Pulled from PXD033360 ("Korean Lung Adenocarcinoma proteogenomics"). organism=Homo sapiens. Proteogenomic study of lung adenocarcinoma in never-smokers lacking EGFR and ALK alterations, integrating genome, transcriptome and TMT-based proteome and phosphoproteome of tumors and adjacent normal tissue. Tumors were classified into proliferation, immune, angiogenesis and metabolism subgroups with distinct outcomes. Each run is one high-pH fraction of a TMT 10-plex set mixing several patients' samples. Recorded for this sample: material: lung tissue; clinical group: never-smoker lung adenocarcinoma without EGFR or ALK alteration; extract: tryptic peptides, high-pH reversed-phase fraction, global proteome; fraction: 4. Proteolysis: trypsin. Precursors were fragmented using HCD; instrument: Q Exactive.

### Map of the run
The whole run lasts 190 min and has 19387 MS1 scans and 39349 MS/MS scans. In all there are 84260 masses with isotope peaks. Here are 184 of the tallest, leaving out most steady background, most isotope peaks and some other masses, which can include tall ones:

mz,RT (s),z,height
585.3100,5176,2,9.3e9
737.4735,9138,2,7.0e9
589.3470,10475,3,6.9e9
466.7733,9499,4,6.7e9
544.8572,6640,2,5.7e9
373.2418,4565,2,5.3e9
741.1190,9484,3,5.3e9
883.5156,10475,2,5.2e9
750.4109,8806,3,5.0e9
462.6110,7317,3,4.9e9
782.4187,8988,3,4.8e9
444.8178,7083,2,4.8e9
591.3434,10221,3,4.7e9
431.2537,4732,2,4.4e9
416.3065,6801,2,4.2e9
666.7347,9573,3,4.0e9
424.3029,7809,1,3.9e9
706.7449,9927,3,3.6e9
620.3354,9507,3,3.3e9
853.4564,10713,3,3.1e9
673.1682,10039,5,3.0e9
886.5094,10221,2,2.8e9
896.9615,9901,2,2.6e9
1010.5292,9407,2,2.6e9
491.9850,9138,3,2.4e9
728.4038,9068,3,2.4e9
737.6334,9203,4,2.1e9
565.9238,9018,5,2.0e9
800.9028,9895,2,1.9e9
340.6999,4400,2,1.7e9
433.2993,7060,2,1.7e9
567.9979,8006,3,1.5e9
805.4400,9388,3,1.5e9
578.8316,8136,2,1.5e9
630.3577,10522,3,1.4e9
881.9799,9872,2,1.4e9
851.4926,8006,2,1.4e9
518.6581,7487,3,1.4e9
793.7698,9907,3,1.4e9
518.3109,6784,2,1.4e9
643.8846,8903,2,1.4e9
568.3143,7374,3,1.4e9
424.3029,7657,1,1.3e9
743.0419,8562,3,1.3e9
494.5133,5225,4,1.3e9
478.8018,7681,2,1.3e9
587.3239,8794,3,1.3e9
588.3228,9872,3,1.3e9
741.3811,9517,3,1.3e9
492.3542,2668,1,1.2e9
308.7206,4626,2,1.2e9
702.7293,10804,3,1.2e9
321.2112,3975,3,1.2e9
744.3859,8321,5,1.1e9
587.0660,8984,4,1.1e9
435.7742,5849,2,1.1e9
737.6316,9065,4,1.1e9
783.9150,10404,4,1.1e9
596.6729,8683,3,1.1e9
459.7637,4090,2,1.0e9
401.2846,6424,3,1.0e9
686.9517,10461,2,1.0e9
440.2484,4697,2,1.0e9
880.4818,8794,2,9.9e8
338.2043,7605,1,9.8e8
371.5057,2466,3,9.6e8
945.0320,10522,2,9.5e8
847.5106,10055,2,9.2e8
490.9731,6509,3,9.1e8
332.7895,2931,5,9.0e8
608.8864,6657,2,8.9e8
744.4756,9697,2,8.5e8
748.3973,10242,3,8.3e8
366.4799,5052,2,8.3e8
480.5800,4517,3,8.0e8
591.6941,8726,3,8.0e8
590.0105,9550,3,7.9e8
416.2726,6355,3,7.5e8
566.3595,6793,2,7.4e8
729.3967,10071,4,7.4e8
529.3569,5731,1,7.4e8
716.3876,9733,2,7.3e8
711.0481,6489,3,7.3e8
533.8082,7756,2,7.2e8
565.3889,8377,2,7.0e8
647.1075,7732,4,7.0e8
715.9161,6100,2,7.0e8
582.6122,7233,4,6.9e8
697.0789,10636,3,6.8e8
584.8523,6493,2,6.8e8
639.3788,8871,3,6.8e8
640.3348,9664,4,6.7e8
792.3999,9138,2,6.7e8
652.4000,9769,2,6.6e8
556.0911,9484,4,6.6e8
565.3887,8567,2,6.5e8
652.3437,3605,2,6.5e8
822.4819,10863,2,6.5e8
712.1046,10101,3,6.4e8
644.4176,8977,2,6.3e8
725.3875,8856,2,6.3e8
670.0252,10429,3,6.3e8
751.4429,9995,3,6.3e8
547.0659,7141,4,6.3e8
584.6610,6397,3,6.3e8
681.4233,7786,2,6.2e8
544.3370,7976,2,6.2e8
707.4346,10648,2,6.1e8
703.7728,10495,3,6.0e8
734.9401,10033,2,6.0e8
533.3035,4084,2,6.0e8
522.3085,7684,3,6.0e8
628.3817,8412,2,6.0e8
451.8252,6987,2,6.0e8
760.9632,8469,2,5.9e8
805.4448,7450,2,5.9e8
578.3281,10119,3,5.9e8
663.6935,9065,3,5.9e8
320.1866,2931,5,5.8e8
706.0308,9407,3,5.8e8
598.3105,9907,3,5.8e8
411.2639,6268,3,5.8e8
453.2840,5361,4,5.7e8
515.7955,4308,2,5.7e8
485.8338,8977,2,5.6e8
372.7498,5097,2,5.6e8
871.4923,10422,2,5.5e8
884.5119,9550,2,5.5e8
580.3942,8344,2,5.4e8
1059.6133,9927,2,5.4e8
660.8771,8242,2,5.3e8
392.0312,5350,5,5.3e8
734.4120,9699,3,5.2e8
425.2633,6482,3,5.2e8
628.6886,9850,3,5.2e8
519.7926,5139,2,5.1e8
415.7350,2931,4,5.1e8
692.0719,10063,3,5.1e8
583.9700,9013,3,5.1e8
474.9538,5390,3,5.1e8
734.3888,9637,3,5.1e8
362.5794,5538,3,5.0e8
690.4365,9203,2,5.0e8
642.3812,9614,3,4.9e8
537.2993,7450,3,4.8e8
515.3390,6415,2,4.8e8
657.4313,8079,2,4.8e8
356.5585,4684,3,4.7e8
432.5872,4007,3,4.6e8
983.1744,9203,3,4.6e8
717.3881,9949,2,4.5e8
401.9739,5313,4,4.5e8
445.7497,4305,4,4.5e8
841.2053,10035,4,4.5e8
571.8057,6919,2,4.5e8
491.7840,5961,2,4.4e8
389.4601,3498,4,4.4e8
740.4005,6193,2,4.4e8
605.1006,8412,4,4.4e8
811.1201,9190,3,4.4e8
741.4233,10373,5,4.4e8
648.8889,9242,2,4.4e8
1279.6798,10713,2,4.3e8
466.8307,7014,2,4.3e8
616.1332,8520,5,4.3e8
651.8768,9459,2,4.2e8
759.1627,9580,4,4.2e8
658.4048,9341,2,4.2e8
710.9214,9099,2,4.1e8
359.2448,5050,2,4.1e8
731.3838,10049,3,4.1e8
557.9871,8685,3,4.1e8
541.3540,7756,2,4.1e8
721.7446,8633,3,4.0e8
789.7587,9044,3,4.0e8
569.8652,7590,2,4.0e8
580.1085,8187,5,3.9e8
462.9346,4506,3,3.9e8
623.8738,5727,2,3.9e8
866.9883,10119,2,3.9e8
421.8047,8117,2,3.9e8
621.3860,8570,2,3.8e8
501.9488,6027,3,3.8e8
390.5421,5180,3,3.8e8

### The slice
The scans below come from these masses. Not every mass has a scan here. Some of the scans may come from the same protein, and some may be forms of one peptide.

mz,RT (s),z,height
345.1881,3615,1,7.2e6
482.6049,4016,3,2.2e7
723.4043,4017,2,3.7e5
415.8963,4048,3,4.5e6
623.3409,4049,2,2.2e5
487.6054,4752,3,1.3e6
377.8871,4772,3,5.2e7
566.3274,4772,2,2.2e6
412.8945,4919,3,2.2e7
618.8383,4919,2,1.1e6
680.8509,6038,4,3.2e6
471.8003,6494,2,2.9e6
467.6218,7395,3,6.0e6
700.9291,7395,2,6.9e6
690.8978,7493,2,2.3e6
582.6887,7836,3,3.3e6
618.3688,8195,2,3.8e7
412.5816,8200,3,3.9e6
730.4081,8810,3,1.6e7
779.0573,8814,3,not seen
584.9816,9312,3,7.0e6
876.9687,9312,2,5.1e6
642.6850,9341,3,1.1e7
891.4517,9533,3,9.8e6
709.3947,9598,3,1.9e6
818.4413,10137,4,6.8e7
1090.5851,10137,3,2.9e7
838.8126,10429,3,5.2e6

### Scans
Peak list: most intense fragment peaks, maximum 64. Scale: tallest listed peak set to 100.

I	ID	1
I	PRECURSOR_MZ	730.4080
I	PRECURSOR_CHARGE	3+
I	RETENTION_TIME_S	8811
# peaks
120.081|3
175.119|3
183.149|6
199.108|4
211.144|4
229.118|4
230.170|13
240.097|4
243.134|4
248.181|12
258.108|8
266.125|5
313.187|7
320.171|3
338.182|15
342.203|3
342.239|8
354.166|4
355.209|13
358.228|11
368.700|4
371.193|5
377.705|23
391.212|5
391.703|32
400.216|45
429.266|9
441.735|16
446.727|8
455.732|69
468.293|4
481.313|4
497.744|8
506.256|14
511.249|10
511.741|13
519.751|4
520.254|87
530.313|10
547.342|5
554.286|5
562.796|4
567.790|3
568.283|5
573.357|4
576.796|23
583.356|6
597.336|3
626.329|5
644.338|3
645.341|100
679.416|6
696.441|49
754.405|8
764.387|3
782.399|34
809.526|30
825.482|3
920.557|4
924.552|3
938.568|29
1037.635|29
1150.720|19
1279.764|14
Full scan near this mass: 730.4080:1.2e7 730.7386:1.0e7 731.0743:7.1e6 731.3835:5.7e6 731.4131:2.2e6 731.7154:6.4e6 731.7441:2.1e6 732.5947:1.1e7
Matches:
* [+229.1629]-QATDHQELVEIPTRPLL (prob. 0.99)
From: Mitotic interactor and substrate of PLK1 (MISP, Q8IVT2)
Assigned peaks: internal IP-CO = 183.15 | internal PT = 199.11 | internal IP = 211.14 | internal VE = 229.12 | intact tag = 230.17 | internal QE-H2O = 240.10 | internal EL = 243.13 | internal QE = 258.11 | internal HQ = 266.13 | internal ELV = 342.20 | y3 = 342.24 | internal PTR = 355.21 | b1 = 358.23 | internal QEL = 371.19 | b5^2+ = 391.70 | b2 = 429.27 | b6-H2O^2+ = 446.73 | b6^2+ = 455.73 | internal IPTR = 468.29 | y4-NH3 = 481.31 | b7-H2O^2+ = 511.25 | b7-NH3^2+ = 511.74 | b7^2+ = 520.25 | b3 = 530.31 | b8-H2O^2+ = 567.79 | b8-NH3^2+ = 568.28 | b8^2+ = 576.80 | b9^2+ = 626.33 | b4 = 645.34 | y6-NH3 = 679.42 | y6 = 696.44 | a5 = 754.41 | b5-H2O = 764.39 | b5 = 782.40 | y7 = 809.53 | y8-H2O = 920.56 | y8 = 938.57 | y9 = 1037.64 | y10 = 1150.72 | y11 = 1279.76

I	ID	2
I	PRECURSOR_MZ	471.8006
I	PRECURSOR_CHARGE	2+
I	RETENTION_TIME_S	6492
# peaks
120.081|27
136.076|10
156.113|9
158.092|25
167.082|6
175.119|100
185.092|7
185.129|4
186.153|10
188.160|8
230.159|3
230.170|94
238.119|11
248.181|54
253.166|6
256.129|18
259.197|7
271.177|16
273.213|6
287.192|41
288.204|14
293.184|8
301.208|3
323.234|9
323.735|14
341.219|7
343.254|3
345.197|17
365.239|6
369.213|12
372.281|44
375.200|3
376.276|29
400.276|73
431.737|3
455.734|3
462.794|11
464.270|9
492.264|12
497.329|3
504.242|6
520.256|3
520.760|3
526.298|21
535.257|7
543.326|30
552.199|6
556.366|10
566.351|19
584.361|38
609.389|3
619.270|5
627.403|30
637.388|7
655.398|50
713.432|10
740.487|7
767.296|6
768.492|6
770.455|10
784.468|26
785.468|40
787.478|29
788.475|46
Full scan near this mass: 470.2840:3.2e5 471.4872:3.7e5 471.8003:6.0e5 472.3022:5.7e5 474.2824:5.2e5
Matches:
* [+229.1629]-GIPSALR (prob. 0.50)
* [+229.1629]-GLPSALR (prob. 0.50)
Leucine and isoleucine cannot be told apart here.
From: Carabin (TBC1D10C, Q8IV04) (or a close relative)
Assigned peaks for the leading candidate: y1-NH3 = 158.09 | internal PS-H2O = 167.08 | y1 = 175.12 | internal PS = 185.09 | internal AL = 185.13 | intact tag = 230.17 | internal PSA-H2O = 238.12 | internal PSA = 256.13 | a1 = 259.20 | y2-NH3 = 271.18 | b1 = 287.19 | y2 = 288.20 | internal IPSA = 369.21 | a2 = 372.28 | b2 = 400.28 | p-H2O^2+ = 462.79 | b3 = 497.33 | y5-NH3 = 526.30 | y5 = 543.33 | a4 = 556.37 | b4-H2O = 566.35 | b4 = 584.36 | a5 = 627.40 | b5-H2O = 637.39 | b5 = 655.40

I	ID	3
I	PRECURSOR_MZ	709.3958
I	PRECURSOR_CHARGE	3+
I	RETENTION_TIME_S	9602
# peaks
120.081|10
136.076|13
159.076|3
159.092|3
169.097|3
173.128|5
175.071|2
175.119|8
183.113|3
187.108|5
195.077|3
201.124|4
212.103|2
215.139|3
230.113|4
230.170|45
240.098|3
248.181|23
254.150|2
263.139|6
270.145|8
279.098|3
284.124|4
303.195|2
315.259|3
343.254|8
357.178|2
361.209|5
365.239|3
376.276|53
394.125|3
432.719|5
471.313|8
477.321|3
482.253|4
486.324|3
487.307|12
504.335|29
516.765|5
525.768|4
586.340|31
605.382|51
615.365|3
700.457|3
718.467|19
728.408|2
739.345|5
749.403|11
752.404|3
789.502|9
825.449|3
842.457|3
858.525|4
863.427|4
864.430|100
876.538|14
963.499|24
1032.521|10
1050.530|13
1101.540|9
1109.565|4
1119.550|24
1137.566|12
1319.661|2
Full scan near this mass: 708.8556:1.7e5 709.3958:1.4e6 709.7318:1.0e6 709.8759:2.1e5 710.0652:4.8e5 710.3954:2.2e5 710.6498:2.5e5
Matches:
* [+229.1629]-LQDYDVSSISALTQK[+229.1629] (prob. 0.99)
From: Meiosis regulator and mRNA stability factor 1 (MARF1, Q9Y4F3)
Assigned peaks: imm Y = 136.08 | internal SA = 159.08 | internal VS-H2O = 169.10 | internal SI-CO = 173.13 | internal SS = 175.07 | internal SI-H2O = 183.11 | internal VS = 187.11 | internal SI = 201.12 | internal TQ-H2O = 212.10 | internal LT = 215.14 | internal TQ = 230.11 | intact tag = 230.17 | internal DY = 279.10 | y3^2+ = 303.20 | a1 = 315.26 | b1 = 343.25 | y1 = 376.28 | internal DYD = 394.13 | b2 = 471.31 | y2-H2O = 486.32 | y2-NH3 = 487.31 | y2 = 504.34 | b3 = 586.34 | y3 = 605.38 | y4-H2O = 700.46 | y4 = 718.47 | b4 = 749.40 | y5 = 789.50 | y6-H2O = 858.53 | b5 = 864.43 | y6 = 876.54 | b6 = 963.50 | b7-H2O = 1032.52 | b7 = 1050.53 | a8 = 1109.57 | b8-H2O = 1119.55 | b8 = 1137.57 | b10-H2O = 1319.66

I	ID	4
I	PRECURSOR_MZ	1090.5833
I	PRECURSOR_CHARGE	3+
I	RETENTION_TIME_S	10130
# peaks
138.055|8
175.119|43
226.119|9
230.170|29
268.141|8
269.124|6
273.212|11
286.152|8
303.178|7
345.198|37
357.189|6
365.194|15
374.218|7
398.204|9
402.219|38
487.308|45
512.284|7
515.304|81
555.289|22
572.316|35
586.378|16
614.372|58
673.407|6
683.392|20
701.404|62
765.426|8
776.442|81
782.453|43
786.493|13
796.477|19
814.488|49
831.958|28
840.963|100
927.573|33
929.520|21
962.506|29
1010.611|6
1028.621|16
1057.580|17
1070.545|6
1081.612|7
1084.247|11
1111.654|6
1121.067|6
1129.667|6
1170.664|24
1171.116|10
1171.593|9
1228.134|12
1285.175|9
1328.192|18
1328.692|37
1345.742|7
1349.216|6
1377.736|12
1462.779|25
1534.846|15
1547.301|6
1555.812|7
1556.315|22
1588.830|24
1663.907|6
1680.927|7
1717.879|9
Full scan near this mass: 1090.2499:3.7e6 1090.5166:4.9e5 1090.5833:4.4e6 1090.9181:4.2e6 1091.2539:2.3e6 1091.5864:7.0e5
Matches:
* [+229.1629]-DGLVSLLTTSEGADEPQRLQFPLPTAQR with an M+1 precursor (prob. 0.99)
From: Galactokinase (GALK1, P51570)
Assigned peaks: y1 = 175.12 | internal PQ = 226.12 | intact tag = 230.17 | y2-NH3 = 286.15 | y2 = 303.18 | b1 = 345.20 | y3-NH3 = 357.19 | y3 = 374.22 | internal PTAQ = 398.20 | b2 = 402.22 | a3 = 487.31 | b3 = 515.30 | y5-NH3 = 555.29 | y5 = 572.32 | a4 = 586.38 | b4 = 614.37 | a5 = 673.41 | b5-H2O = 683.39 | b5 = 701.40 | y7-NH3 = 765.43 | y13^2+ = 776.44 | y7 = 782.45 | a6 = 786.49 | b6-H2O = 796.48 | b6 = 814.49 | y14-H2O^2+ = 831.96 | y14^2+ = 840.96 | b7 = 927.57 | y8 = 929.52 | y17^2+ = 962.51 | b8-H2O = 1010.61 | b8 = 1028.62 | y9 = 1057.58 | y19^2+ = 1070.55 | p-H2O^3+ = 1084.25 | b9-H2O = 1111.65 | y20^2+ = 1121.07 | b9 = 1129.67 | y10 = 1170.66 | y21^2+ = 1171.59 | y22^2+ = 1228.13 | y24^2+ = 1328.19 | y24^2+ isotope = 1328.69 | b11 = 1345.74 | b23^2+ = 1349.22 | y25^2+ = 1377.74 | y27^2+ = 1462.78 | y13-NH3 = 1534.85 | b14 = 1588.83 | y14-NH3 = 1663.91 | y14 = 1680.93 | b15 = 1717.88

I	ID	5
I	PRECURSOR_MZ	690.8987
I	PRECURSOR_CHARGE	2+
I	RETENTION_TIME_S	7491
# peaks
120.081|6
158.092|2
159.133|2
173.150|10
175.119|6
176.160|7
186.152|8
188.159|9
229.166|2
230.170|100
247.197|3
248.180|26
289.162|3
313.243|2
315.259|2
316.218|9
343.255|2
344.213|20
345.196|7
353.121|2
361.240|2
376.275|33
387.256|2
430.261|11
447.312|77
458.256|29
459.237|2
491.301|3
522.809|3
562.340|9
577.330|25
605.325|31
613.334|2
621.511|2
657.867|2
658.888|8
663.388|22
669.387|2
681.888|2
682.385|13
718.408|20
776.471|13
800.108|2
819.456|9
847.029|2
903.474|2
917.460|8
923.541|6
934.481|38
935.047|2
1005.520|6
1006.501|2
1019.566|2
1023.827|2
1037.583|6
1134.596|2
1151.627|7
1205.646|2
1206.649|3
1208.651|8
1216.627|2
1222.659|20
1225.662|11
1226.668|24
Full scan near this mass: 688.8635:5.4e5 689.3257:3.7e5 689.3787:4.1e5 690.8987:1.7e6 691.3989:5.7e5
Matches:
* [+229.1629]-NNFLTDAK[+229.1629] (prob. 0.99)
From: Serrate RNA effector molecule homolog (SRRT, Q9BXP5)
Assigned peaks: imm F = 120.08 | intact tag = 230.17 | a1 = 316.22 | b1 = 344.21 | y1 = 376.28 | a2 = 430.26 | y2 = 447.31 | b2 = 458.26 | y3 = 562.34 | a3 = 577.33 | b3 = 605.33 | y4 = 663.39 | p-H2O^2+ = 681.89 | p-NH3^2+ = 682.39 | b4 = 718.41 | y5 = 776.47 | b5 = 819.46 | b6-NH3 = 917.46 | y6 = 923.54 | b6 = 934.48 | b7 = 1005.52 | y7-H2O = 1019.57 | y7 = 1037.58

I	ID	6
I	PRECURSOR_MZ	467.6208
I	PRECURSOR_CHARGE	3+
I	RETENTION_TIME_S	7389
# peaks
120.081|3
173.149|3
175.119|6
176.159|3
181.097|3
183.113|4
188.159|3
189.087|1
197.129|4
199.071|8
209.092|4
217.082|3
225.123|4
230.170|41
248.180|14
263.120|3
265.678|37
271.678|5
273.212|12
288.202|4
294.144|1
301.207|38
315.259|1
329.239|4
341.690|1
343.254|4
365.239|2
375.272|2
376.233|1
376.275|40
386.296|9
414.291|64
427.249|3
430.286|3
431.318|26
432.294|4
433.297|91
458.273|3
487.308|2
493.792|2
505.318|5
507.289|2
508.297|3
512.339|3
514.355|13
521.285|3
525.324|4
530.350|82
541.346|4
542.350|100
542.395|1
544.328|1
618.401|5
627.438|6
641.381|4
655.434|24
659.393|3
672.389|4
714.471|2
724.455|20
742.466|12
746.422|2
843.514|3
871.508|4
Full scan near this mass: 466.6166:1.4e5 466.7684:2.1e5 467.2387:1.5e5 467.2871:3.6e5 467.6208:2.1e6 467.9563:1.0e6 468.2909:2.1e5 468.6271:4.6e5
Matches:
* [+229.1629]-ALQLSEPGK[+229.1629] (prob. 0.99)
From: Transmembrane protein 126A (TMEM126A, Q9H061)
Assigned peaks: internal SE-CO = 189.09 | internal SE-H2O = 199.07 | internal SE = 217.08 | intact tag = 230.17 | y3^2+ = 265.68 | a1 = 273.21 | b1 = 301.21 | y1 = 376.28 | a2 = 386.30 | b2 = 414.29 | y2 = 433.30 | y3-H2O = 512.34 | a3 = 514.36 | b3-NH3 = 525.32 | y3 = 530.35 | b3 = 542.35 | a4 = 627.44 | y4-H2O = 641.38 | b4 = 655.43 | y4 = 659.39 | a5 = 714.47 | b5-H2O = 724.46 | b5 = 742.47 | y5 = 746.42 | a6 = 843.51 | b6 = 871.51

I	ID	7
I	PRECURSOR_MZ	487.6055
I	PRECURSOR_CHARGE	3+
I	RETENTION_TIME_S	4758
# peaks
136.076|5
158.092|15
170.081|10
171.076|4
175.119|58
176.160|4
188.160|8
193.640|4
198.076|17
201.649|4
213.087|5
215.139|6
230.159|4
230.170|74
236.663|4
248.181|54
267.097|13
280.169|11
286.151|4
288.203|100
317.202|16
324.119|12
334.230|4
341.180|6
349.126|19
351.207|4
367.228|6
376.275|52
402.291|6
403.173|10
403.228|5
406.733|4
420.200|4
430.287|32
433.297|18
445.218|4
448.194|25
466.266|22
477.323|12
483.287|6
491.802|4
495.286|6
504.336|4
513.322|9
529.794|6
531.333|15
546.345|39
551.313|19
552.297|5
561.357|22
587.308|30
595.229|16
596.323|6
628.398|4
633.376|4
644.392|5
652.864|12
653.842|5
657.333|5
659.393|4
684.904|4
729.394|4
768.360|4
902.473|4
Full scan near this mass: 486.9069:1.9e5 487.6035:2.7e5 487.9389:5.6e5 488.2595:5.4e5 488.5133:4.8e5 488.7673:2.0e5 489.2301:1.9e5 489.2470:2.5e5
Matches:
* [+229.1629]-SITQQDRDLR (prob. 0.99)
From: Neurobeachin (NBEA, Q8NFP9)
Assigned peaks: y1-NH3 = 158.09 | y1 = 175.12 | intact tag = 230.17 | y4^2+ = 280.17 | y2 = 288.20 | b1 = 317.20 | a2 = 402.29 | y3 = 403.23 | b2 = 430.29 | b3-H2O = 513.32 | b7^2+ = 529.79 | b3 = 531.33 | b8^2+ = 587.31 | y5-NH3 = 657.33 | b4 = 659.39 | b6 = 902.47

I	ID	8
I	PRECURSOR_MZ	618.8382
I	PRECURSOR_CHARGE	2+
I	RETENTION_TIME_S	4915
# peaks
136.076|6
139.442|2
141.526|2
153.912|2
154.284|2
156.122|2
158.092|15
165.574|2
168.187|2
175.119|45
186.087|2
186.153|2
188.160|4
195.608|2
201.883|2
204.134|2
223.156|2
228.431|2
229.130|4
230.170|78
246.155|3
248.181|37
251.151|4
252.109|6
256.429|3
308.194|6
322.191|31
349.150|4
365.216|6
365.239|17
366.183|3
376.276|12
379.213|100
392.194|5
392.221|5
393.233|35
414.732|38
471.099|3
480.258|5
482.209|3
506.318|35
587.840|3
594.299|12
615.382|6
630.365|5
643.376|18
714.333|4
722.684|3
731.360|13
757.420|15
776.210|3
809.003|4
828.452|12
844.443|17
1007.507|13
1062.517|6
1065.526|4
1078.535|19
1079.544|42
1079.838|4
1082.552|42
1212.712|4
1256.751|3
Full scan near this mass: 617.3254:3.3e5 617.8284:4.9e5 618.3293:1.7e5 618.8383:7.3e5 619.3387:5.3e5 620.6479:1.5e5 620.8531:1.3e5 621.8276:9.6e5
Matches:
* [+229.1629]-YLHNAYAR (prob. 0.99)
From: Chloride intracellular channel protein 2 (CLIC2, O15247)
Assigned peaks: imm Y = 136.08 | y1-NH3 = 158.09 | y1 = 175.12 | internal NA = 186.09 | internal LH-CO = 223.16 | y2-NH3 = 229.13 | intact tag = 230.17 | y2 = 246.16 | internal LH = 251.15 | internal HN = 252.11 | internal NAY = 349.15 | a1 = 365.24 | y6^2+ = 366.18 | b4^2+ = 379.21 | y3-NH3 = 392.19 | b1 = 393.23 | b5^2+ = 414.73 | y4 = 480.26 | b2 = 506.32 | y5 = 594.30 | a3 = 615.38 | b3 = 643.38 | y6-NH3 = 714.33 | y6 = 731.36 | b4 = 757.42 | b5 = 828.45 | y7 = 844.44

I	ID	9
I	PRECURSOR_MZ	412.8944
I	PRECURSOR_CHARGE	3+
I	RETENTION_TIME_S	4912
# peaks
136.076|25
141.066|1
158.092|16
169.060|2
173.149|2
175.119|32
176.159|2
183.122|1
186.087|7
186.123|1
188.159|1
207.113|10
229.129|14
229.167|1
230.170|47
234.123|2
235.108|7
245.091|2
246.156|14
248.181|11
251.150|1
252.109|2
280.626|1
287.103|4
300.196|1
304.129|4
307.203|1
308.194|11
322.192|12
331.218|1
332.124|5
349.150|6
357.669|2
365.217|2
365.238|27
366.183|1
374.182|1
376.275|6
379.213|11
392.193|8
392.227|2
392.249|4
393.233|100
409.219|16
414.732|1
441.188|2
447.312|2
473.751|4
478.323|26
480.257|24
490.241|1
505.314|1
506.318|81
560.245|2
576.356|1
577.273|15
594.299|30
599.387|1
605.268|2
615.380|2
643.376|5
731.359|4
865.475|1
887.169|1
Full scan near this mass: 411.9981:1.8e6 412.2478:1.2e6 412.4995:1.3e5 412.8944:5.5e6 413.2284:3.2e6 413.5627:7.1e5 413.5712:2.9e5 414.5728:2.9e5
Same neutral mass as scan 8, in a different charge state and at about the same time. The peaks in common include that scan's b4^2+, b5^2+, y1, y2, y4, y5, y6 and y6^2+.
Matches:
* [+229.1629]-YLHNAYAR (prob. 0.99)
From: Chloride intracellular channel protein 2 (CLIC2, O15247)
Assigned peaks: imm Y = 136.08 | y1-NH3 = 158.09 | y1 = 175.12 | internal NA = 186.09 | internal AY-CO = 207.11 | y2-NH3 = 229.13 | intact tag = 230.17 | internal AY = 235.11 | y2 = 246.16 | internal LH = 251.15 | internal HN = 252.11 | b3^2+ = 322.19 | internal NAY = 349.15 | y6-NH3^2+ = 357.67 | a1 = 365.24 | y6^2+ = 366.18 | b4^2+ = 379.21 | y3-NH3 = 392.19 | b1 = 393.23 | y3 = 409.22 | b5^2+ = 414.73 | a2 = 478.32 | y4 = 480.26 | b2 = 506.32 | y5-NH3 = 577.27 | y5 = 594.30 | a3 = 615.38 | b3 = 643.38 | y6 = 731.36

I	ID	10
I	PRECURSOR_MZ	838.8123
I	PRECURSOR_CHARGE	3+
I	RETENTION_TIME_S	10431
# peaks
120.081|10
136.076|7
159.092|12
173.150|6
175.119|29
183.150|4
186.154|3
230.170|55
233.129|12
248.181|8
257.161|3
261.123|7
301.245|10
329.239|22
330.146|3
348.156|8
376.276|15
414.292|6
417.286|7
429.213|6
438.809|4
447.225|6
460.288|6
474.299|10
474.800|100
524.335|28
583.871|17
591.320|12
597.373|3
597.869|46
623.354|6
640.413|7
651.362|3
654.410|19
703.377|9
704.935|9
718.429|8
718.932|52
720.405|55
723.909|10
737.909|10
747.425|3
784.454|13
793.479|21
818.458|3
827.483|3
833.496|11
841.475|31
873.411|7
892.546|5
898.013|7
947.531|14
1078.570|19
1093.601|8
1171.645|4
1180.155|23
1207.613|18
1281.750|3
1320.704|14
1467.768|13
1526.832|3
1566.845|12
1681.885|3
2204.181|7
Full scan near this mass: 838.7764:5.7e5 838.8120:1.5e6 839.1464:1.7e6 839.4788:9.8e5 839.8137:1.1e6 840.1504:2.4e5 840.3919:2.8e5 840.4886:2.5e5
Matches:
* [+229.1629]-VFK[+229.1629]DVFLEMNIPYSVVR (prob. 0.99)
From: Complement C5 (C5, P01031)
Assigned peaks: imm F = 120.08 | imm Y = 136.08 | y1 = 175.12 | intact tag = 230.17 | internal PY-CO = 233.13 | y2-NH3 = 257.16 | internal PY = 261.12 | a1 = 301.25 | b1 = 329.24 | internal PYS-H2O = 330.15 | internal PYS = 348.16 | b3^2+ = 417.29 | internal PYSV = 447.23 | y4 = 460.29 | b4^2+ = 474.80 | b5^2+ = 524.34 | b6^2+ = 597.87 | y5 = 623.35 | b7^2+ = 654.41 | y6-NH3 = 703.38 | b8^2+ = 718.93 | y6 = 720.41 | b9^2+ = 784.45 | y7 = 833.50 | b10^2+ = 841.48 | b11^2+ = 898.01 | y8 = 947.53 | y9 = 1078.57 | y16^2+ = 1093.60 | y10 = 1207.61 | y11 = 1320.70 | y12 = 1467.77 | y13 = 1566.85

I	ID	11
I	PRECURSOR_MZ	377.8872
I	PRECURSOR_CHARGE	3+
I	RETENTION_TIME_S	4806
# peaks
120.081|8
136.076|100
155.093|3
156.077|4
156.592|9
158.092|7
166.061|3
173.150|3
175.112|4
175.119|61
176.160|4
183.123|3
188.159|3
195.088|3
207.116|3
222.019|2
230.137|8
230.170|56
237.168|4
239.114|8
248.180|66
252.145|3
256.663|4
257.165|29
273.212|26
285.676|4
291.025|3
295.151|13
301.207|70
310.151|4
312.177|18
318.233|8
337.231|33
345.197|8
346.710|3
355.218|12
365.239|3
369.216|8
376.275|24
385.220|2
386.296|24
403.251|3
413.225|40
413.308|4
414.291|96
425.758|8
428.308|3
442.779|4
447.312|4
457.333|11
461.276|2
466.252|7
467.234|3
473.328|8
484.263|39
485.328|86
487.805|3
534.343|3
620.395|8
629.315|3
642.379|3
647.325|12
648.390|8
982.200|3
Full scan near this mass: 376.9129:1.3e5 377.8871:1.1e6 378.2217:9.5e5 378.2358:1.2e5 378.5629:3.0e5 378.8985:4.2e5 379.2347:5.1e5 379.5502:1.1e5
Matches:
* [+229.1629]-AIAYATHR (prob. 0.99)
From: Proteasome subunit beta type-8 (PSMB8, P28062)
Assigned peaks: imm Y = 136.08 | y2^2+ = 156.59 | y1-NH3 = 158.09 | y1 = 175.12 | y3^2+ = 207.12 | intact tag = 230.17 | internal TH = 239.11 | a1 = 273.21 | y2-NH3 = 295.15 | b1 = 301.21 | internal ATH = 310.15 | y2 = 312.18 | a2 = 386.30 | y3 = 413.23 | b2 = 414.29 | a3 = 457.33 | y4-H2O = 466.25 | y4-NH3 = 467.23 | y4 = 484.26 | b3 = 485.33 | a4 = 620.40 | y5-H2O = 629.32 | y5 = 647.33 | b4 = 648.39

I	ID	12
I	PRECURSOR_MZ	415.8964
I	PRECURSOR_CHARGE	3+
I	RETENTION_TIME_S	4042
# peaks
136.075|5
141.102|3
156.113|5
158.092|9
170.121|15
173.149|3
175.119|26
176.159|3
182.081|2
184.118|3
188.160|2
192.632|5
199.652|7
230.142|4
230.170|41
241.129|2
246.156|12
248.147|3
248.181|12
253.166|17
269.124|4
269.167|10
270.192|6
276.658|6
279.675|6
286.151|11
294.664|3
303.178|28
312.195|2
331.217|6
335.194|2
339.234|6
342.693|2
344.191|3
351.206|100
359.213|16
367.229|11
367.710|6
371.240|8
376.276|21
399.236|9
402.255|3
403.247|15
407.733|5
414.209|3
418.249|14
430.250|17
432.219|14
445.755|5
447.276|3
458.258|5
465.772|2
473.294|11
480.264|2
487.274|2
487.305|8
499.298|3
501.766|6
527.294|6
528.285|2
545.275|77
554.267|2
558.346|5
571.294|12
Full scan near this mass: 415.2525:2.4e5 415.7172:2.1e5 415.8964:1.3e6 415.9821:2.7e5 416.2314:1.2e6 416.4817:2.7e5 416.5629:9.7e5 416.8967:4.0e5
Matches:
* [+229.1629]-EADLREQR (prob. 0.99)
From: Mitotic interactor and substrate of PLK1 (MISP, Q8IVT2)
Assigned peaks: y1-NH3 = 158.09 | y1 = 175.12 | intact tag = 230.17 | internal LR = 270.19 | y2-NH3 = 286.15 | y4^2+ = 294.66 | y2 = 303.18 | a1 = 331.22 | y5-NH3^2+ = 342.69 | y5^2+ = 351.21 | b1 = 359.21 | internal LRE = 399.24 | a2 = 402.26 | b5^2+ = 407.73 | y3-H2O = 414.21 | b2 = 430.25 | y3 = 432.22 | internal LREQ = 527.29 | b3 = 545.28 | y4-NH3 = 571.29

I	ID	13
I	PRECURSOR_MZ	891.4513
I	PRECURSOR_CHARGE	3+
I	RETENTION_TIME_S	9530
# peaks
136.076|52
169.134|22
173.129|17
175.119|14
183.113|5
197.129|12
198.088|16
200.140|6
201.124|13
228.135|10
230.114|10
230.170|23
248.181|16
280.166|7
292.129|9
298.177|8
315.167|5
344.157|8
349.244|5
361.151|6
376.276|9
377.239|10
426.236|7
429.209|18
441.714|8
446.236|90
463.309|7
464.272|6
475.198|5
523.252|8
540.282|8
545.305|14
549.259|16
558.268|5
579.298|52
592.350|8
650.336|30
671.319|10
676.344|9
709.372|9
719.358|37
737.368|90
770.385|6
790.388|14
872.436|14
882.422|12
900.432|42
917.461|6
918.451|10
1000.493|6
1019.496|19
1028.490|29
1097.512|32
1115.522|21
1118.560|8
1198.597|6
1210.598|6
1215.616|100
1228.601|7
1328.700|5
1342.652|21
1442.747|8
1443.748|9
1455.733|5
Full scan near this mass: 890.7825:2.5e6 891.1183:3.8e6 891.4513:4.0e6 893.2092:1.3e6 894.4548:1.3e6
Matches:
* [+229.1629]-FSDASYQSINIPVTQNMVPSSR with an M+2 precursor (prob. 0.99)
From: Complement C5 (C5, P01031)
Assigned peaks: imm Y = 136.08 | internal PV-CO = 169.13 | internal SI-CO = 173.13 | y1 = 175.12 | internal SI-H2O = 183.11 | internal PV = 197.13 | internal IN-CO = 200.14 | internal SI = 201.12 | internal IN = 228.14 | internal TQ = 230.11 | intact tag = 230.17 | internal PVT-H2O = 280.17 | internal YQ = 292.13 | internal PVT = 298.18 | internal SIN = 315.17 | internal TQN = 344.16 | a1 = 349.24 | b1 = 377.24 | internal PVTQ = 426.24 | y4-NH3 = 429.21 | y4 = 446.24 | b2 = 464.27 | internal TQNM = 475.20 | internal PVTQN = 540.28 | y5 = 545.31 | b3 = 579.30 | b4 = 650.34 | internal PVTQNM = 671.32 | y6 = 676.34 | a5 = 709.37 | b5-H2O = 719.36 | b5 = 737.37 | y7 = 790.39 | a6 = 872.44 | b6-H2O = 882.42 | b6 = 900.43 | y8 = 918.45 | a7 = 1000.49 | y9 = 1019.50 | b7 = 1028.49 | b8-H2O = 1097.51 | b8 = 1115.52 | y10 = 1118.56 | y11-NH3 = 1198.60 | b9-H2O = 1210.60 | y11 = 1215.62 | b9 = 1228.60 | y12 = 1328.70 | b10 = 1342.65 | y13 = 1442.75 | y13 isotope = 1443.75 | b11 = 1455.73

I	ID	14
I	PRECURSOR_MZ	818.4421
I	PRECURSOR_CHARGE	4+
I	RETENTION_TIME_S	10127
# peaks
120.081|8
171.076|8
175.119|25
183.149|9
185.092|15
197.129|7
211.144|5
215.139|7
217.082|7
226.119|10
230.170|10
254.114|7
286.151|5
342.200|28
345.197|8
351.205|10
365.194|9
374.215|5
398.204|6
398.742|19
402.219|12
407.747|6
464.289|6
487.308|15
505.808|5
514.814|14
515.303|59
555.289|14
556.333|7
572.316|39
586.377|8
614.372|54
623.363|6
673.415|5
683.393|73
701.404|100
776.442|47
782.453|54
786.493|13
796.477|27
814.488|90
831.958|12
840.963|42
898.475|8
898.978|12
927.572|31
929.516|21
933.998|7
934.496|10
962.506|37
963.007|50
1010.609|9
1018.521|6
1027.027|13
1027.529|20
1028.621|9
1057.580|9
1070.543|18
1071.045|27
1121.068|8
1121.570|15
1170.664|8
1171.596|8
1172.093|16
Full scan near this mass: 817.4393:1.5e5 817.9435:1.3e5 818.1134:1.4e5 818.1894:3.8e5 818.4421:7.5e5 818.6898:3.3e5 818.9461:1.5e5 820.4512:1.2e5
Matches:
* [+229.1629]-DGLVSLLTTSEGADEPQRLQFPLPTAQR with an M+2 precursor (prob. 0.99)
From: Galactokinase (GALK1, P51570)
Assigned peaks: imm F = 120.08 | y1 = 175.12 | internal PL-CO = 183.15 | internal LT-H2O = 197.13 | internal PL = 211.14 | internal LT = 215.14 | internal SE = 217.08 | internal PQ = 226.12 | intact tag = 230.17 | y2-NH3 = 286.15 | b1 = 345.20 | y3 = 374.22 | internal PTAQ = 398.20 | b2 = 402.22 | a3 = 487.31 | b3 = 515.30 | y5-NH3 = 555.29 | y5 = 572.32 | a4 = 586.38 | b4 = 614.37 | internal PQRLQ = 623.36 | b5-H2O = 683.39 | b5 = 701.40 | y13^2+ = 776.44 | y7 = 782.45 | a6 = 786.49 | b6-H2O = 796.48 | b6 = 814.49 | y14-H2O^2+ = 831.96 | y14^2+ = 840.96 | y15^2+ = 898.48 | y15^2+ isotope = 898.98 | b7 = 927.57 | y8 = 929.52 | y16^2+ = 934.00 | y16^2+ isotope = 934.50 | y17^2+ = 962.51 | y17^2+ isotope = 963.01 | b8-H2O = 1010.61 | y18-NH3^2+ = 1018.52 | y18^2+ = 1027.03 | y18^2+ isotope = 1027.53 | b8 = 1028.62 | y9 = 1057.58 | y19^2+ = 1070.54 | y19^2+ isotope = 1071.05 | y20^2+ = 1121.07 | y20^2+ isotope = 1121.57 | y10 = 1170.66 | y21^2+ = 1171.60 | y21^2+ isotope = 1172.09

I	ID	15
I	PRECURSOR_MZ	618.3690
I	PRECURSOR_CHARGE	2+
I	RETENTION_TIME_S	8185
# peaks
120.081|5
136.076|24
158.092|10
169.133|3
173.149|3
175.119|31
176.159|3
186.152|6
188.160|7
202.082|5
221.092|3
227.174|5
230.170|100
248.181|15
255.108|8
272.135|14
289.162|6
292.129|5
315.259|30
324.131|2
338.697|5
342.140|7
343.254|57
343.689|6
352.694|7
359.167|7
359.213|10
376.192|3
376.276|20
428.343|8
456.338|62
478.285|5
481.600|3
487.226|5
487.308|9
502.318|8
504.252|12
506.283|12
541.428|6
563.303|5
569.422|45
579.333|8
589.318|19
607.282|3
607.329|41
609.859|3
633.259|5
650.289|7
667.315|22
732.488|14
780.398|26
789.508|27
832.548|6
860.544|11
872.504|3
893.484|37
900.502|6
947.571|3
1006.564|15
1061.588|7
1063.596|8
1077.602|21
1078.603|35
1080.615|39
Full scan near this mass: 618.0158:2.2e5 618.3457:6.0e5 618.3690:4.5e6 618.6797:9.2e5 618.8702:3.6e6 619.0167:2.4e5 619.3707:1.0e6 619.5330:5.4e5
Matches:
* [+229.1629]-LLIYGASNR (prob. 0.99)
Assigned peaks: imm Y = 136.08 | y1-NH3 = 158.09 | y1 = 175.12 | internal SN = 202.08 | internal YG = 221.09 | internal LI = 227.17 | intact tag = 230.17 | y2-NH3 = 272.14 | y2 = 289.16 | internal YGA = 292.13 | a1 = 315.26 | b1 = 343.25 | y3-NH3 = 359.17 | y3 = 376.19 | a2 = 428.34 | b2 = 456.34 | y5-NH3 = 487.23 | y5 = 504.25 | a3 = 541.43 | b3 = 569.42 | p-NH3^2+ = 609.86 | y6-NH3 = 650.29 | y6 = 667.32 | b4 = 732.49 | y7 = 780.40 | b5 = 789.51 | a6 = 832.55 | b6 = 860.54 | y8 = 893.48 | b7 = 947.57

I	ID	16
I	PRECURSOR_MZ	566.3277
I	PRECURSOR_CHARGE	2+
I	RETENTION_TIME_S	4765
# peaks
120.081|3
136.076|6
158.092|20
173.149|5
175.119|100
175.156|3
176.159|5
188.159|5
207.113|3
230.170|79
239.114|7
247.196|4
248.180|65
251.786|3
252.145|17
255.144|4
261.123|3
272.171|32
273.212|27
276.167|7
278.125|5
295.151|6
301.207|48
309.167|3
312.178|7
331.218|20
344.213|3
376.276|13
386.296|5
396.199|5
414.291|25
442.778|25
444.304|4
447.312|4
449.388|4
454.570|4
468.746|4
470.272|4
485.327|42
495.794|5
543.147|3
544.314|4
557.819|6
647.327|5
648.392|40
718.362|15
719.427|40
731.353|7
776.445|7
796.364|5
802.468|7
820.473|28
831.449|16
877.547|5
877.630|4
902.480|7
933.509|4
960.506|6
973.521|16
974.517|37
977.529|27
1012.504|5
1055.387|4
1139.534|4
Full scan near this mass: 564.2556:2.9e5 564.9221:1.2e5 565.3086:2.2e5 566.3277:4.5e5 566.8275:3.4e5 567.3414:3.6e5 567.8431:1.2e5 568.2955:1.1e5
Same neutral mass as scan 11, at another charge. Recurring here: that scan's b1, b2, b3, b4, y1, y2 and y5.
Matches:
* [+229.1629]-AIAYATHR (prob. 0.99)
From: Proteasome subunit beta type-8 (PSMB8, P28062)
Assigned peaks: imm Y = 136.08 | y1-NH3 = 158.09 | y1 = 175.12 | intact tag = 230.17 | internal TH = 239.11 | a1 = 273.21 | y2-NH3 = 295.15 | b1 = 301.21 | y2 = 312.18 | a2 = 386.30 | y3-NH3 = 396.20 | b2 = 414.29 | b3 = 485.33 | p-NH3^2+ = 557.82 | y5 = 647.33 | b4 = 648.39 | y6 = 718.36 | b5 = 719.43 | b6-H2O = 802.47 | b6 = 820.47 | y7 = 831.45

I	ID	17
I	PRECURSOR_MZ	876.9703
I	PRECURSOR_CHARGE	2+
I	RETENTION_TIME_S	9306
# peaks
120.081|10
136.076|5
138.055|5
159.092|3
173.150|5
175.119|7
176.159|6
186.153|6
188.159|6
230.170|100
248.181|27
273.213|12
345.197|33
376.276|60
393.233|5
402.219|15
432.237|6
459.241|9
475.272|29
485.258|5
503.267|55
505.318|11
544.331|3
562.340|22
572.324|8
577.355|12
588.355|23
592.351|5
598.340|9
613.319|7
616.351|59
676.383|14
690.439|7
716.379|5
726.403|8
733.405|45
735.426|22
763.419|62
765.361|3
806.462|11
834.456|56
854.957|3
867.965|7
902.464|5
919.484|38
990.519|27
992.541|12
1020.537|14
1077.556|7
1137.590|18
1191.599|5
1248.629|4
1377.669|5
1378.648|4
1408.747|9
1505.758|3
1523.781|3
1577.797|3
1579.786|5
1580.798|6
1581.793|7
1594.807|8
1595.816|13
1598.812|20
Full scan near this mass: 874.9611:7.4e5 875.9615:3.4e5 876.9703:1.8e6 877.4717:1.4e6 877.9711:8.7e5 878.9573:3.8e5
Matches:
* [+229.1629]-DGTLFAWGNGEK[+229.1629] (prob. 0.99)
From: Eukaryotic translation initiation factor 2A (EIF2A, Q9BY44)
Assigned peaks: imm F = 120.08 | imm W = 159.09 | intact tag = 230.17 | b1 = 345.20 | y1 = 376.28 | b2 = 402.22 | a3 = 475.27 | b3-H2O = 485.26 | b3 = 503.27 | y2 = 505.32 | y3-H2O = 544.33 | y3 = 562.34 | a4 = 588.36 | b4-H2O = 598.34 | b4 = 616.35 | y4 = 676.38 | y5-NH3 = 716.38 | y5 = 733.41 | a5 = 735.43 | b5 = 763.42 | a6 = 806.46 | b6 = 834.46 | p-H2O^2+ = 867.97 | y6-NH3 = 902.46 | y6 = 919.48 | y7 = 990.52 | a7 = 992.54 | b7 = 1020.54 | b8 = 1077.56 | y8 = 1137.59 | b9 = 1191.60 | b10 = 1248.63 | b11 = 1377.67 | y11 = 1408.75

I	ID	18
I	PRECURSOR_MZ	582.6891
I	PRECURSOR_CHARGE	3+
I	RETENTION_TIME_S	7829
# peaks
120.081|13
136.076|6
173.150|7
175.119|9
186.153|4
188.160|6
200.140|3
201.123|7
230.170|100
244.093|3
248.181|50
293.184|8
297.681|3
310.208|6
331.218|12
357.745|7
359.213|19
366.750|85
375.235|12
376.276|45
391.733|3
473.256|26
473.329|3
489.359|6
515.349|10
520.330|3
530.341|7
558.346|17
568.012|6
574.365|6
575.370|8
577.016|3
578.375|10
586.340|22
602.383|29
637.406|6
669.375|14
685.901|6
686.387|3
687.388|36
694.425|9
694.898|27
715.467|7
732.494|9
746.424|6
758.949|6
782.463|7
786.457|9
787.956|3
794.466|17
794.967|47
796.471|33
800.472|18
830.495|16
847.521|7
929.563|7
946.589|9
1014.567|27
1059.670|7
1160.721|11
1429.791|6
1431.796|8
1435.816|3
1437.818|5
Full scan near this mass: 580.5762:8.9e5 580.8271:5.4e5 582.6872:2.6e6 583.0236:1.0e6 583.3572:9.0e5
Matches:
* [+229.1629]-ENITIVDISRK[+229.1629] (prob. 0.99)
From: Transmembrane protein 126A (TMEM126A, Q9H061)
Assigned peaks: internal IS = 201.12 | intact tag = 230.17 | y3^2+ = 310.21 | a1 = 331.22 | y4-H2O^2+ = 357.75 | b1 = 359.21 | y4^2+ = 366.75 | y1 = 376.28 | b2 = 473.26 | y2-NH3 = 515.35 | y7^2+ = 530.34 | a3 = 558.35 | p-NH3^3+ = 577.02 | b3 = 586.34 | y3-NH3 = 602.38 | y9^2+ = 637.41 | b4-H2O = 669.38 | b10^2+ = 685.90 | b4 = 687.39 | y10^2+ = 694.43 | y4-NH3 = 715.47 | y4 = 732.49 | b5-H2O = 782.46 | b5 = 800.47 | y5-NH3 = 830.50 | y5 = 847.52 | y6-NH3 = 929.56 | y6 = 946.59 | b7 = 1014.57 | y7 = 1059.67 | y8 = 1160.72

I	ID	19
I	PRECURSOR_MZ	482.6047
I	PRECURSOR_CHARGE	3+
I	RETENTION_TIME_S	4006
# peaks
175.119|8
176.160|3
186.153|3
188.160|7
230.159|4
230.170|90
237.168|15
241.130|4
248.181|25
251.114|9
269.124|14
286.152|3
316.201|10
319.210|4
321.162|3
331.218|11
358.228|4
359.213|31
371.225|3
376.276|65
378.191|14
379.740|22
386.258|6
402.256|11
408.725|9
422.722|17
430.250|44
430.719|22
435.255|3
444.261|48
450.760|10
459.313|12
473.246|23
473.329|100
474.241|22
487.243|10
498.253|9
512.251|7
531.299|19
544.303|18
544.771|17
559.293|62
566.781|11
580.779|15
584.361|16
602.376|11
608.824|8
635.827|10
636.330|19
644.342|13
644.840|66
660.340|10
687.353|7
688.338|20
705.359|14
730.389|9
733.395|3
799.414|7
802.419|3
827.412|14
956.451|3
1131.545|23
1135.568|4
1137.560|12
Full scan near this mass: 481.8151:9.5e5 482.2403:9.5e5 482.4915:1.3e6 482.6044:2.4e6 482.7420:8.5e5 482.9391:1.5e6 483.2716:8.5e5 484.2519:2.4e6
Matches:
* [+229.1629]-EAEEREPK[+229.1629] (prob. 0.99)
From: Golgi apparatus protein 1 (GLG1, Q92896)
Assigned peaks: intact tag = 230.17 | y2^2+ = 237.17 | internal ER = 286.15 | a1 = 331.22 | b1 = 359.21 | y4-NH3^2+ = 371.23 | y1 = 376.28 | y4^2+ = 379.74 | a2 = 402.26 | b5^2+ = 422.72 | b2 = 430.25 | y5-H2O^2+ = 435.26 | y5^2+ = 444.26 | y2 = 473.33 | b6^2+ = 487.24 | a3 = 531.30 | y7^2+ = 544.30 | b3 = 559.29 | y3-H2O = 584.36 | y3 = 602.38 | a4 = 660.34 | b4 = 688.34 | b5-NH3 = 827.41 | b6-NH3 = 956.45

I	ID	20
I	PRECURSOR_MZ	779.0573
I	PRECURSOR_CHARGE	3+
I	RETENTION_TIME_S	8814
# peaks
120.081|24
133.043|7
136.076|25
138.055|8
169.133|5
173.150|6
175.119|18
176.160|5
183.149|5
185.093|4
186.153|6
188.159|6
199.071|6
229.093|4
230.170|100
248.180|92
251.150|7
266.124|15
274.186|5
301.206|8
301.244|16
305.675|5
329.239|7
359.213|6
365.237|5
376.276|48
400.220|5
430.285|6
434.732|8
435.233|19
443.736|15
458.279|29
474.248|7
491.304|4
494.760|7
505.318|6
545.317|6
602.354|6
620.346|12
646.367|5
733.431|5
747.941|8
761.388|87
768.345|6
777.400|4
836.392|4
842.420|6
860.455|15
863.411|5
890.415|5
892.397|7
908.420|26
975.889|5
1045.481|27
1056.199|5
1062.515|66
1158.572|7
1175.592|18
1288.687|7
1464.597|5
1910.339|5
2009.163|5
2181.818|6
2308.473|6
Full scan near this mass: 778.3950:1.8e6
Matches:
* [+229.1629]-VESTDVSDLLHQYREANQ with an M+2 precursor (prob. 0.99)
From: Proteasome subunit beta type-8 (PSMB8, P28062)
Assigned peaks: imm Y = 136.08 | intact tag = 230.17 | a1 = 301.24 | b1 = 329.24 | a2 = 430.29 | b2 = 458.28 | b3 = 545.32 | b4 = 646.37 | b5 = 761.39 | b12^2+ = 777.40 | b6 = 860.46 | y7-H2O = 890.42 | y7 = 908.42 | y8 = 1045.48 | b8 = 1062.52 | y9 = 1158.57 | b9 = 1175.59 | b10 = 1288.69

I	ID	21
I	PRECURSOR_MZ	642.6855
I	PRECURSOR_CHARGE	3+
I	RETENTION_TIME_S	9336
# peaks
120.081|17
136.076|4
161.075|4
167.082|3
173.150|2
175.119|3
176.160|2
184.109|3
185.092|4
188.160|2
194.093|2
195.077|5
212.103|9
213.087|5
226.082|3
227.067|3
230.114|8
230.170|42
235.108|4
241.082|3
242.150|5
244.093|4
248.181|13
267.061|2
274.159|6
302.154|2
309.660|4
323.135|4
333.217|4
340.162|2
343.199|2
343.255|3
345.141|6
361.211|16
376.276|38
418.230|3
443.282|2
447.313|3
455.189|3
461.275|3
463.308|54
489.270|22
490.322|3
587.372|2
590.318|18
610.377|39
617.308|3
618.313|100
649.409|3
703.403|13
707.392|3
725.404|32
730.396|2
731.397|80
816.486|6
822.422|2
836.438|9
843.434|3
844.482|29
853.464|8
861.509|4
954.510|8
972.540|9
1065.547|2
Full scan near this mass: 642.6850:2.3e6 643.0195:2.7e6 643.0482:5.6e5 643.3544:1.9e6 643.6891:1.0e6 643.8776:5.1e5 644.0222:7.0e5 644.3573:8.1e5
Matches:
* [+229.1629]-MQELLQTQDFSK[+229.1629] (prob. 0.99)
From: EH domain-containing protein 1 (EHD1, Q9H4M9)
Assigned peaks: imm F = 120.08 | internal QT-H2O = 212.10 | internal QT = 230.11 | intact tag = 230.17 | internal FS = 235.11 | internal LQ = 242.15 | internal QD = 244.09 | a1 = 333.22 | internal LQT = 343.20 | internal TQD = 345.14 | b1 = 361.21 | y1 = 376.28 | y5-H2O^2+ = 418.23 | a2 = 461.28 | y2 = 463.31 | b2 = 489.27 | a3 = 590.32 | y3 = 610.38 | b3 = 618.31 | a4 = 703.40 | y4-H2O = 707.39 | y4 = 725.40 | b4 = 731.40 | a5 = 816.49 | y5-NH3 = 836.44 | b5 = 844.48 | y5 = 853.46 | y6 = 954.51 | b6 = 972.54 | y7-NH3 = 1065.55

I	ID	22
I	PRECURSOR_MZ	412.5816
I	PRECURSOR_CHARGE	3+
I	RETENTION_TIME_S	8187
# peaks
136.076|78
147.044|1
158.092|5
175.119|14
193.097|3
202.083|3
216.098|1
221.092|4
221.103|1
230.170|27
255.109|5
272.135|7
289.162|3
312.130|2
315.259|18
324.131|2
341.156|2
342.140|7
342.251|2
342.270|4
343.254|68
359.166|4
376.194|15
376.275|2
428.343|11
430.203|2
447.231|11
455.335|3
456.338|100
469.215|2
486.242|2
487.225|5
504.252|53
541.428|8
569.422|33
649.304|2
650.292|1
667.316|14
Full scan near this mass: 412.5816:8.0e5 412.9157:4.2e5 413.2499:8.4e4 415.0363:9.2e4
The same neutral mass as scan 15, at another charge and at about the same time. Recurring here: scan 15's b1, b2, b3, y1, y2, y3, y5 and y6.
Matches:
* [+229.1629]-LLIYGASNR (prob. 0.99)
Assigned peaks: imm Y = 136.08 | y1-NH3 = 158.09 | y1 = 175.12 | internal YG-CO = 193.10 | internal SN = 202.08 | internal GAS = 216.10 | internal YG = 221.09 | intact tag = 230.17 | y2-NH3 = 272.14 | y2 = 289.16 | a1 = 315.26 | b1 = 343.25 | y3-NH3 = 359.17 | y3 = 376.19 | a2 = 428.34 | y4-NH3 = 430.20 | y4 = 447.23 | b2 = 456.34 | y5-H2O = 486.24 | y5-NH3 = 487.23 | y5 = 504.25 | a3 = 541.43 | b3 = 569.42 | y6-H2O = 649.30 | y6-NH3 = 650.29 | y6 = 667.32

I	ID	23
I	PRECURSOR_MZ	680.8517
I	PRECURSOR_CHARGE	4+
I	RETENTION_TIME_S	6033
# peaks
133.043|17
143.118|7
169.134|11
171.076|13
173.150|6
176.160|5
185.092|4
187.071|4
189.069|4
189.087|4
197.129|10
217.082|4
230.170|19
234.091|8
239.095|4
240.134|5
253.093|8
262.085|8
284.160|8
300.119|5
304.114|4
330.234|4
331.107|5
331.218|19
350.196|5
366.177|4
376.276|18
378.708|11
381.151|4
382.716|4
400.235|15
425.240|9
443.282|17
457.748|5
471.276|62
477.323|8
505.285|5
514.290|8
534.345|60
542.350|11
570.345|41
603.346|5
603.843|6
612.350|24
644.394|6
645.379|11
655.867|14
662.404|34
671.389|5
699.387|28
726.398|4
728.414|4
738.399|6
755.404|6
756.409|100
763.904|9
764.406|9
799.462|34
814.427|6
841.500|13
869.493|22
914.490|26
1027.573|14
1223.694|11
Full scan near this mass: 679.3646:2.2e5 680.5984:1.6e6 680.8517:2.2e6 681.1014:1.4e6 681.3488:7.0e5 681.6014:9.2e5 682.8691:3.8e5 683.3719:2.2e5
Matches:
* [+229.1629]-M[+15.9949]SAVEGIC[+57.0215]TSESPVIDHQGTK[+229.1629] (prob. 0.90)
From: Complement C5 (C5, P01031)
Assigned peaks: imm C(cam) = 133.04 | intact tag = 230.17 | internal SPV = 284.16 | internal SES = 304.11 | internal IDH = 366.18 | y1 = 376.28 | internal DHQ = 381.15 | y5^2+ = 400.24 | internal PVID = 425.24 | y6^2+ = 457.75 | b3-CH4SO = 471.28 | y2 = 477.32 | y7-H2O^2+ = 505.29 | y7^2+ = 514.29 | y3 = 534.35 | b4-CH4SO = 570.35 | y9-H2O^2+ = 603.35 | y9-NH3^2+ = 603.84 | y9^2+ = 612.35 | y4-H2O = 644.39 | y4-NH3 = 645.38 | y10^2+ = 655.87 | y4 = 662.40 | b5-CH4SO = 699.39 | b6-CH4SO = 756.41 | y12^2+ = 763.90 | y12^2+ isotope = 764.41 | y5 = 799.46 | y13^2+ = 814.43 | b7-CH4SO = 869.49 | y6 = 914.49 | y7 = 1027.57 | y9 = 1223.69

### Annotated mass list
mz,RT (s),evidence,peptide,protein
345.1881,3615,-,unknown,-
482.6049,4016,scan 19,[+229.1629]-EAEEREPK[+229.1629],GLG1
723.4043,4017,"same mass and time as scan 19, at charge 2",[+229.1629]-EAEEREPK[+229.1629],GLG1
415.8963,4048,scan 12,[+229.1629]-EADLREQR,MISP
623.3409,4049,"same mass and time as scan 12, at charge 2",[+229.1629]-EADLREQR,MISP
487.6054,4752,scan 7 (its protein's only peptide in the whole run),[+229.1629]-SITQQDRDLR,NBEA (rests on one peptide)
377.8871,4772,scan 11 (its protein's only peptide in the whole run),[+229.1629]-AIAYATHR,PSMB8 (rests on one peptide)
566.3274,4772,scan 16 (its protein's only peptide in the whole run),[+229.1629]-AIAYATHR,PSMB8 (rests on one peptide)
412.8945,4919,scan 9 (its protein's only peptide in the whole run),[+229.1629]-YLHNAYAR,CLIC2 (rests on one peptide)
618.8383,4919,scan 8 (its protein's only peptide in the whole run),[+229.1629]-YLHNAYAR,CLIC2 (rests on one peptide)
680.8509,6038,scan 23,[+229.1629]-M[+15.9949]SAVEGIC[+57.0215]TSESPVIDHQGTK[+229.1629],C5
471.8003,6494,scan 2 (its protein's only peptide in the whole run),[+229.1629]-GIPSALR (I or L uncertain),TBC1D10C (or a close relative) (rests on one peptide)
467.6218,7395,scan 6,[+229.1629]-ALQLSEPGK[+229.1629],TMEM126A
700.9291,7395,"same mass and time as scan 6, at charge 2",[+229.1629]-ALQLSEPGK[+229.1629],TMEM126A
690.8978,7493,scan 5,[+229.1629]-NNFLTDAK[+229.1629],SRRT
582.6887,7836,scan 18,[+229.1629]-ENITIVDISRK[+229.1629],TMEM126A
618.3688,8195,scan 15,[+229.1629]-LLIYGASNR,-
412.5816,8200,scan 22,[+229.1629]-LLIYGASNR,-
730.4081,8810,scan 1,[+229.1629]-QATDHQELVEIPTRPLL,MISP
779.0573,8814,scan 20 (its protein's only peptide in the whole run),[+229.1629]-VESTDVSDLLHQYREANQ with an M+2 precursor,PSMB8 (rests on one peptide)
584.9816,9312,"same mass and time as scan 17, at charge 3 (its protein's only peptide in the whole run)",[+229.1629]-DGTLFAWGNGEK[+229.1629],EIF2A (rests on one peptide)
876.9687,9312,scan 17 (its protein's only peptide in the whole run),[+229.1629]-DGTLFAWGNGEK[+229.1629],EIF2A (rests on one peptide)
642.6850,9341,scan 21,[+229.1629]-MQELLQTQDFSK[+229.1629],EHD1
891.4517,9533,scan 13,[+229.1629]-FSDASYQSINIPVTQNMVPSSR with an M+2 precursor,C5
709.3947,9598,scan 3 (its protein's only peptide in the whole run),[+229.1629]-LQDYDVSSISALTQK[+229.1629],MARF1 (rests on one peptide)
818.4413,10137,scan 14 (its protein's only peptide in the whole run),[+229.1629]-DGLVSLLTTSEGADEPQRLQFPLPTAQR with an M+2 precursor,GALK1 (rests on one peptide)
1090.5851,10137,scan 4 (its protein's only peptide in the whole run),[+229.1629]-DGLVSLLTTSEGADEPQRLQFPLPTAQR with an M+1 precursor,GALK1 (rests on one peptide)
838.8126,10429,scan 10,[+229.1629]-VFK[+229.1629]DVFLEMNIPYSVVR,C5

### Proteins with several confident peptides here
- Scans 1 and 12: 2 peptides of Mitotic interactor and substrate of PLK1 (MISP, Q8IVT2). These scans cover residues 304-311 and 315-331 of its 679 residues.
- Scans 6 and 18: 2 peptides of Transmembrane protein 126A (TMEM126A, Q9H061). These scans cover residues 10-20 and 184-192 of its 195 residues.
- Scans 10, 13 and 23: 3 peptides of Complement C5 (C5, P01031). These scans cover residues 518-539, 819-835 and 859-879 of its 1676 residues.
- Scans 11, 16 and 20: 2 peptides of Proteasome subunit beta type-8 (PSMB8, P28062). These scans cover residues 231-238 and 259-276 of its 276 residues.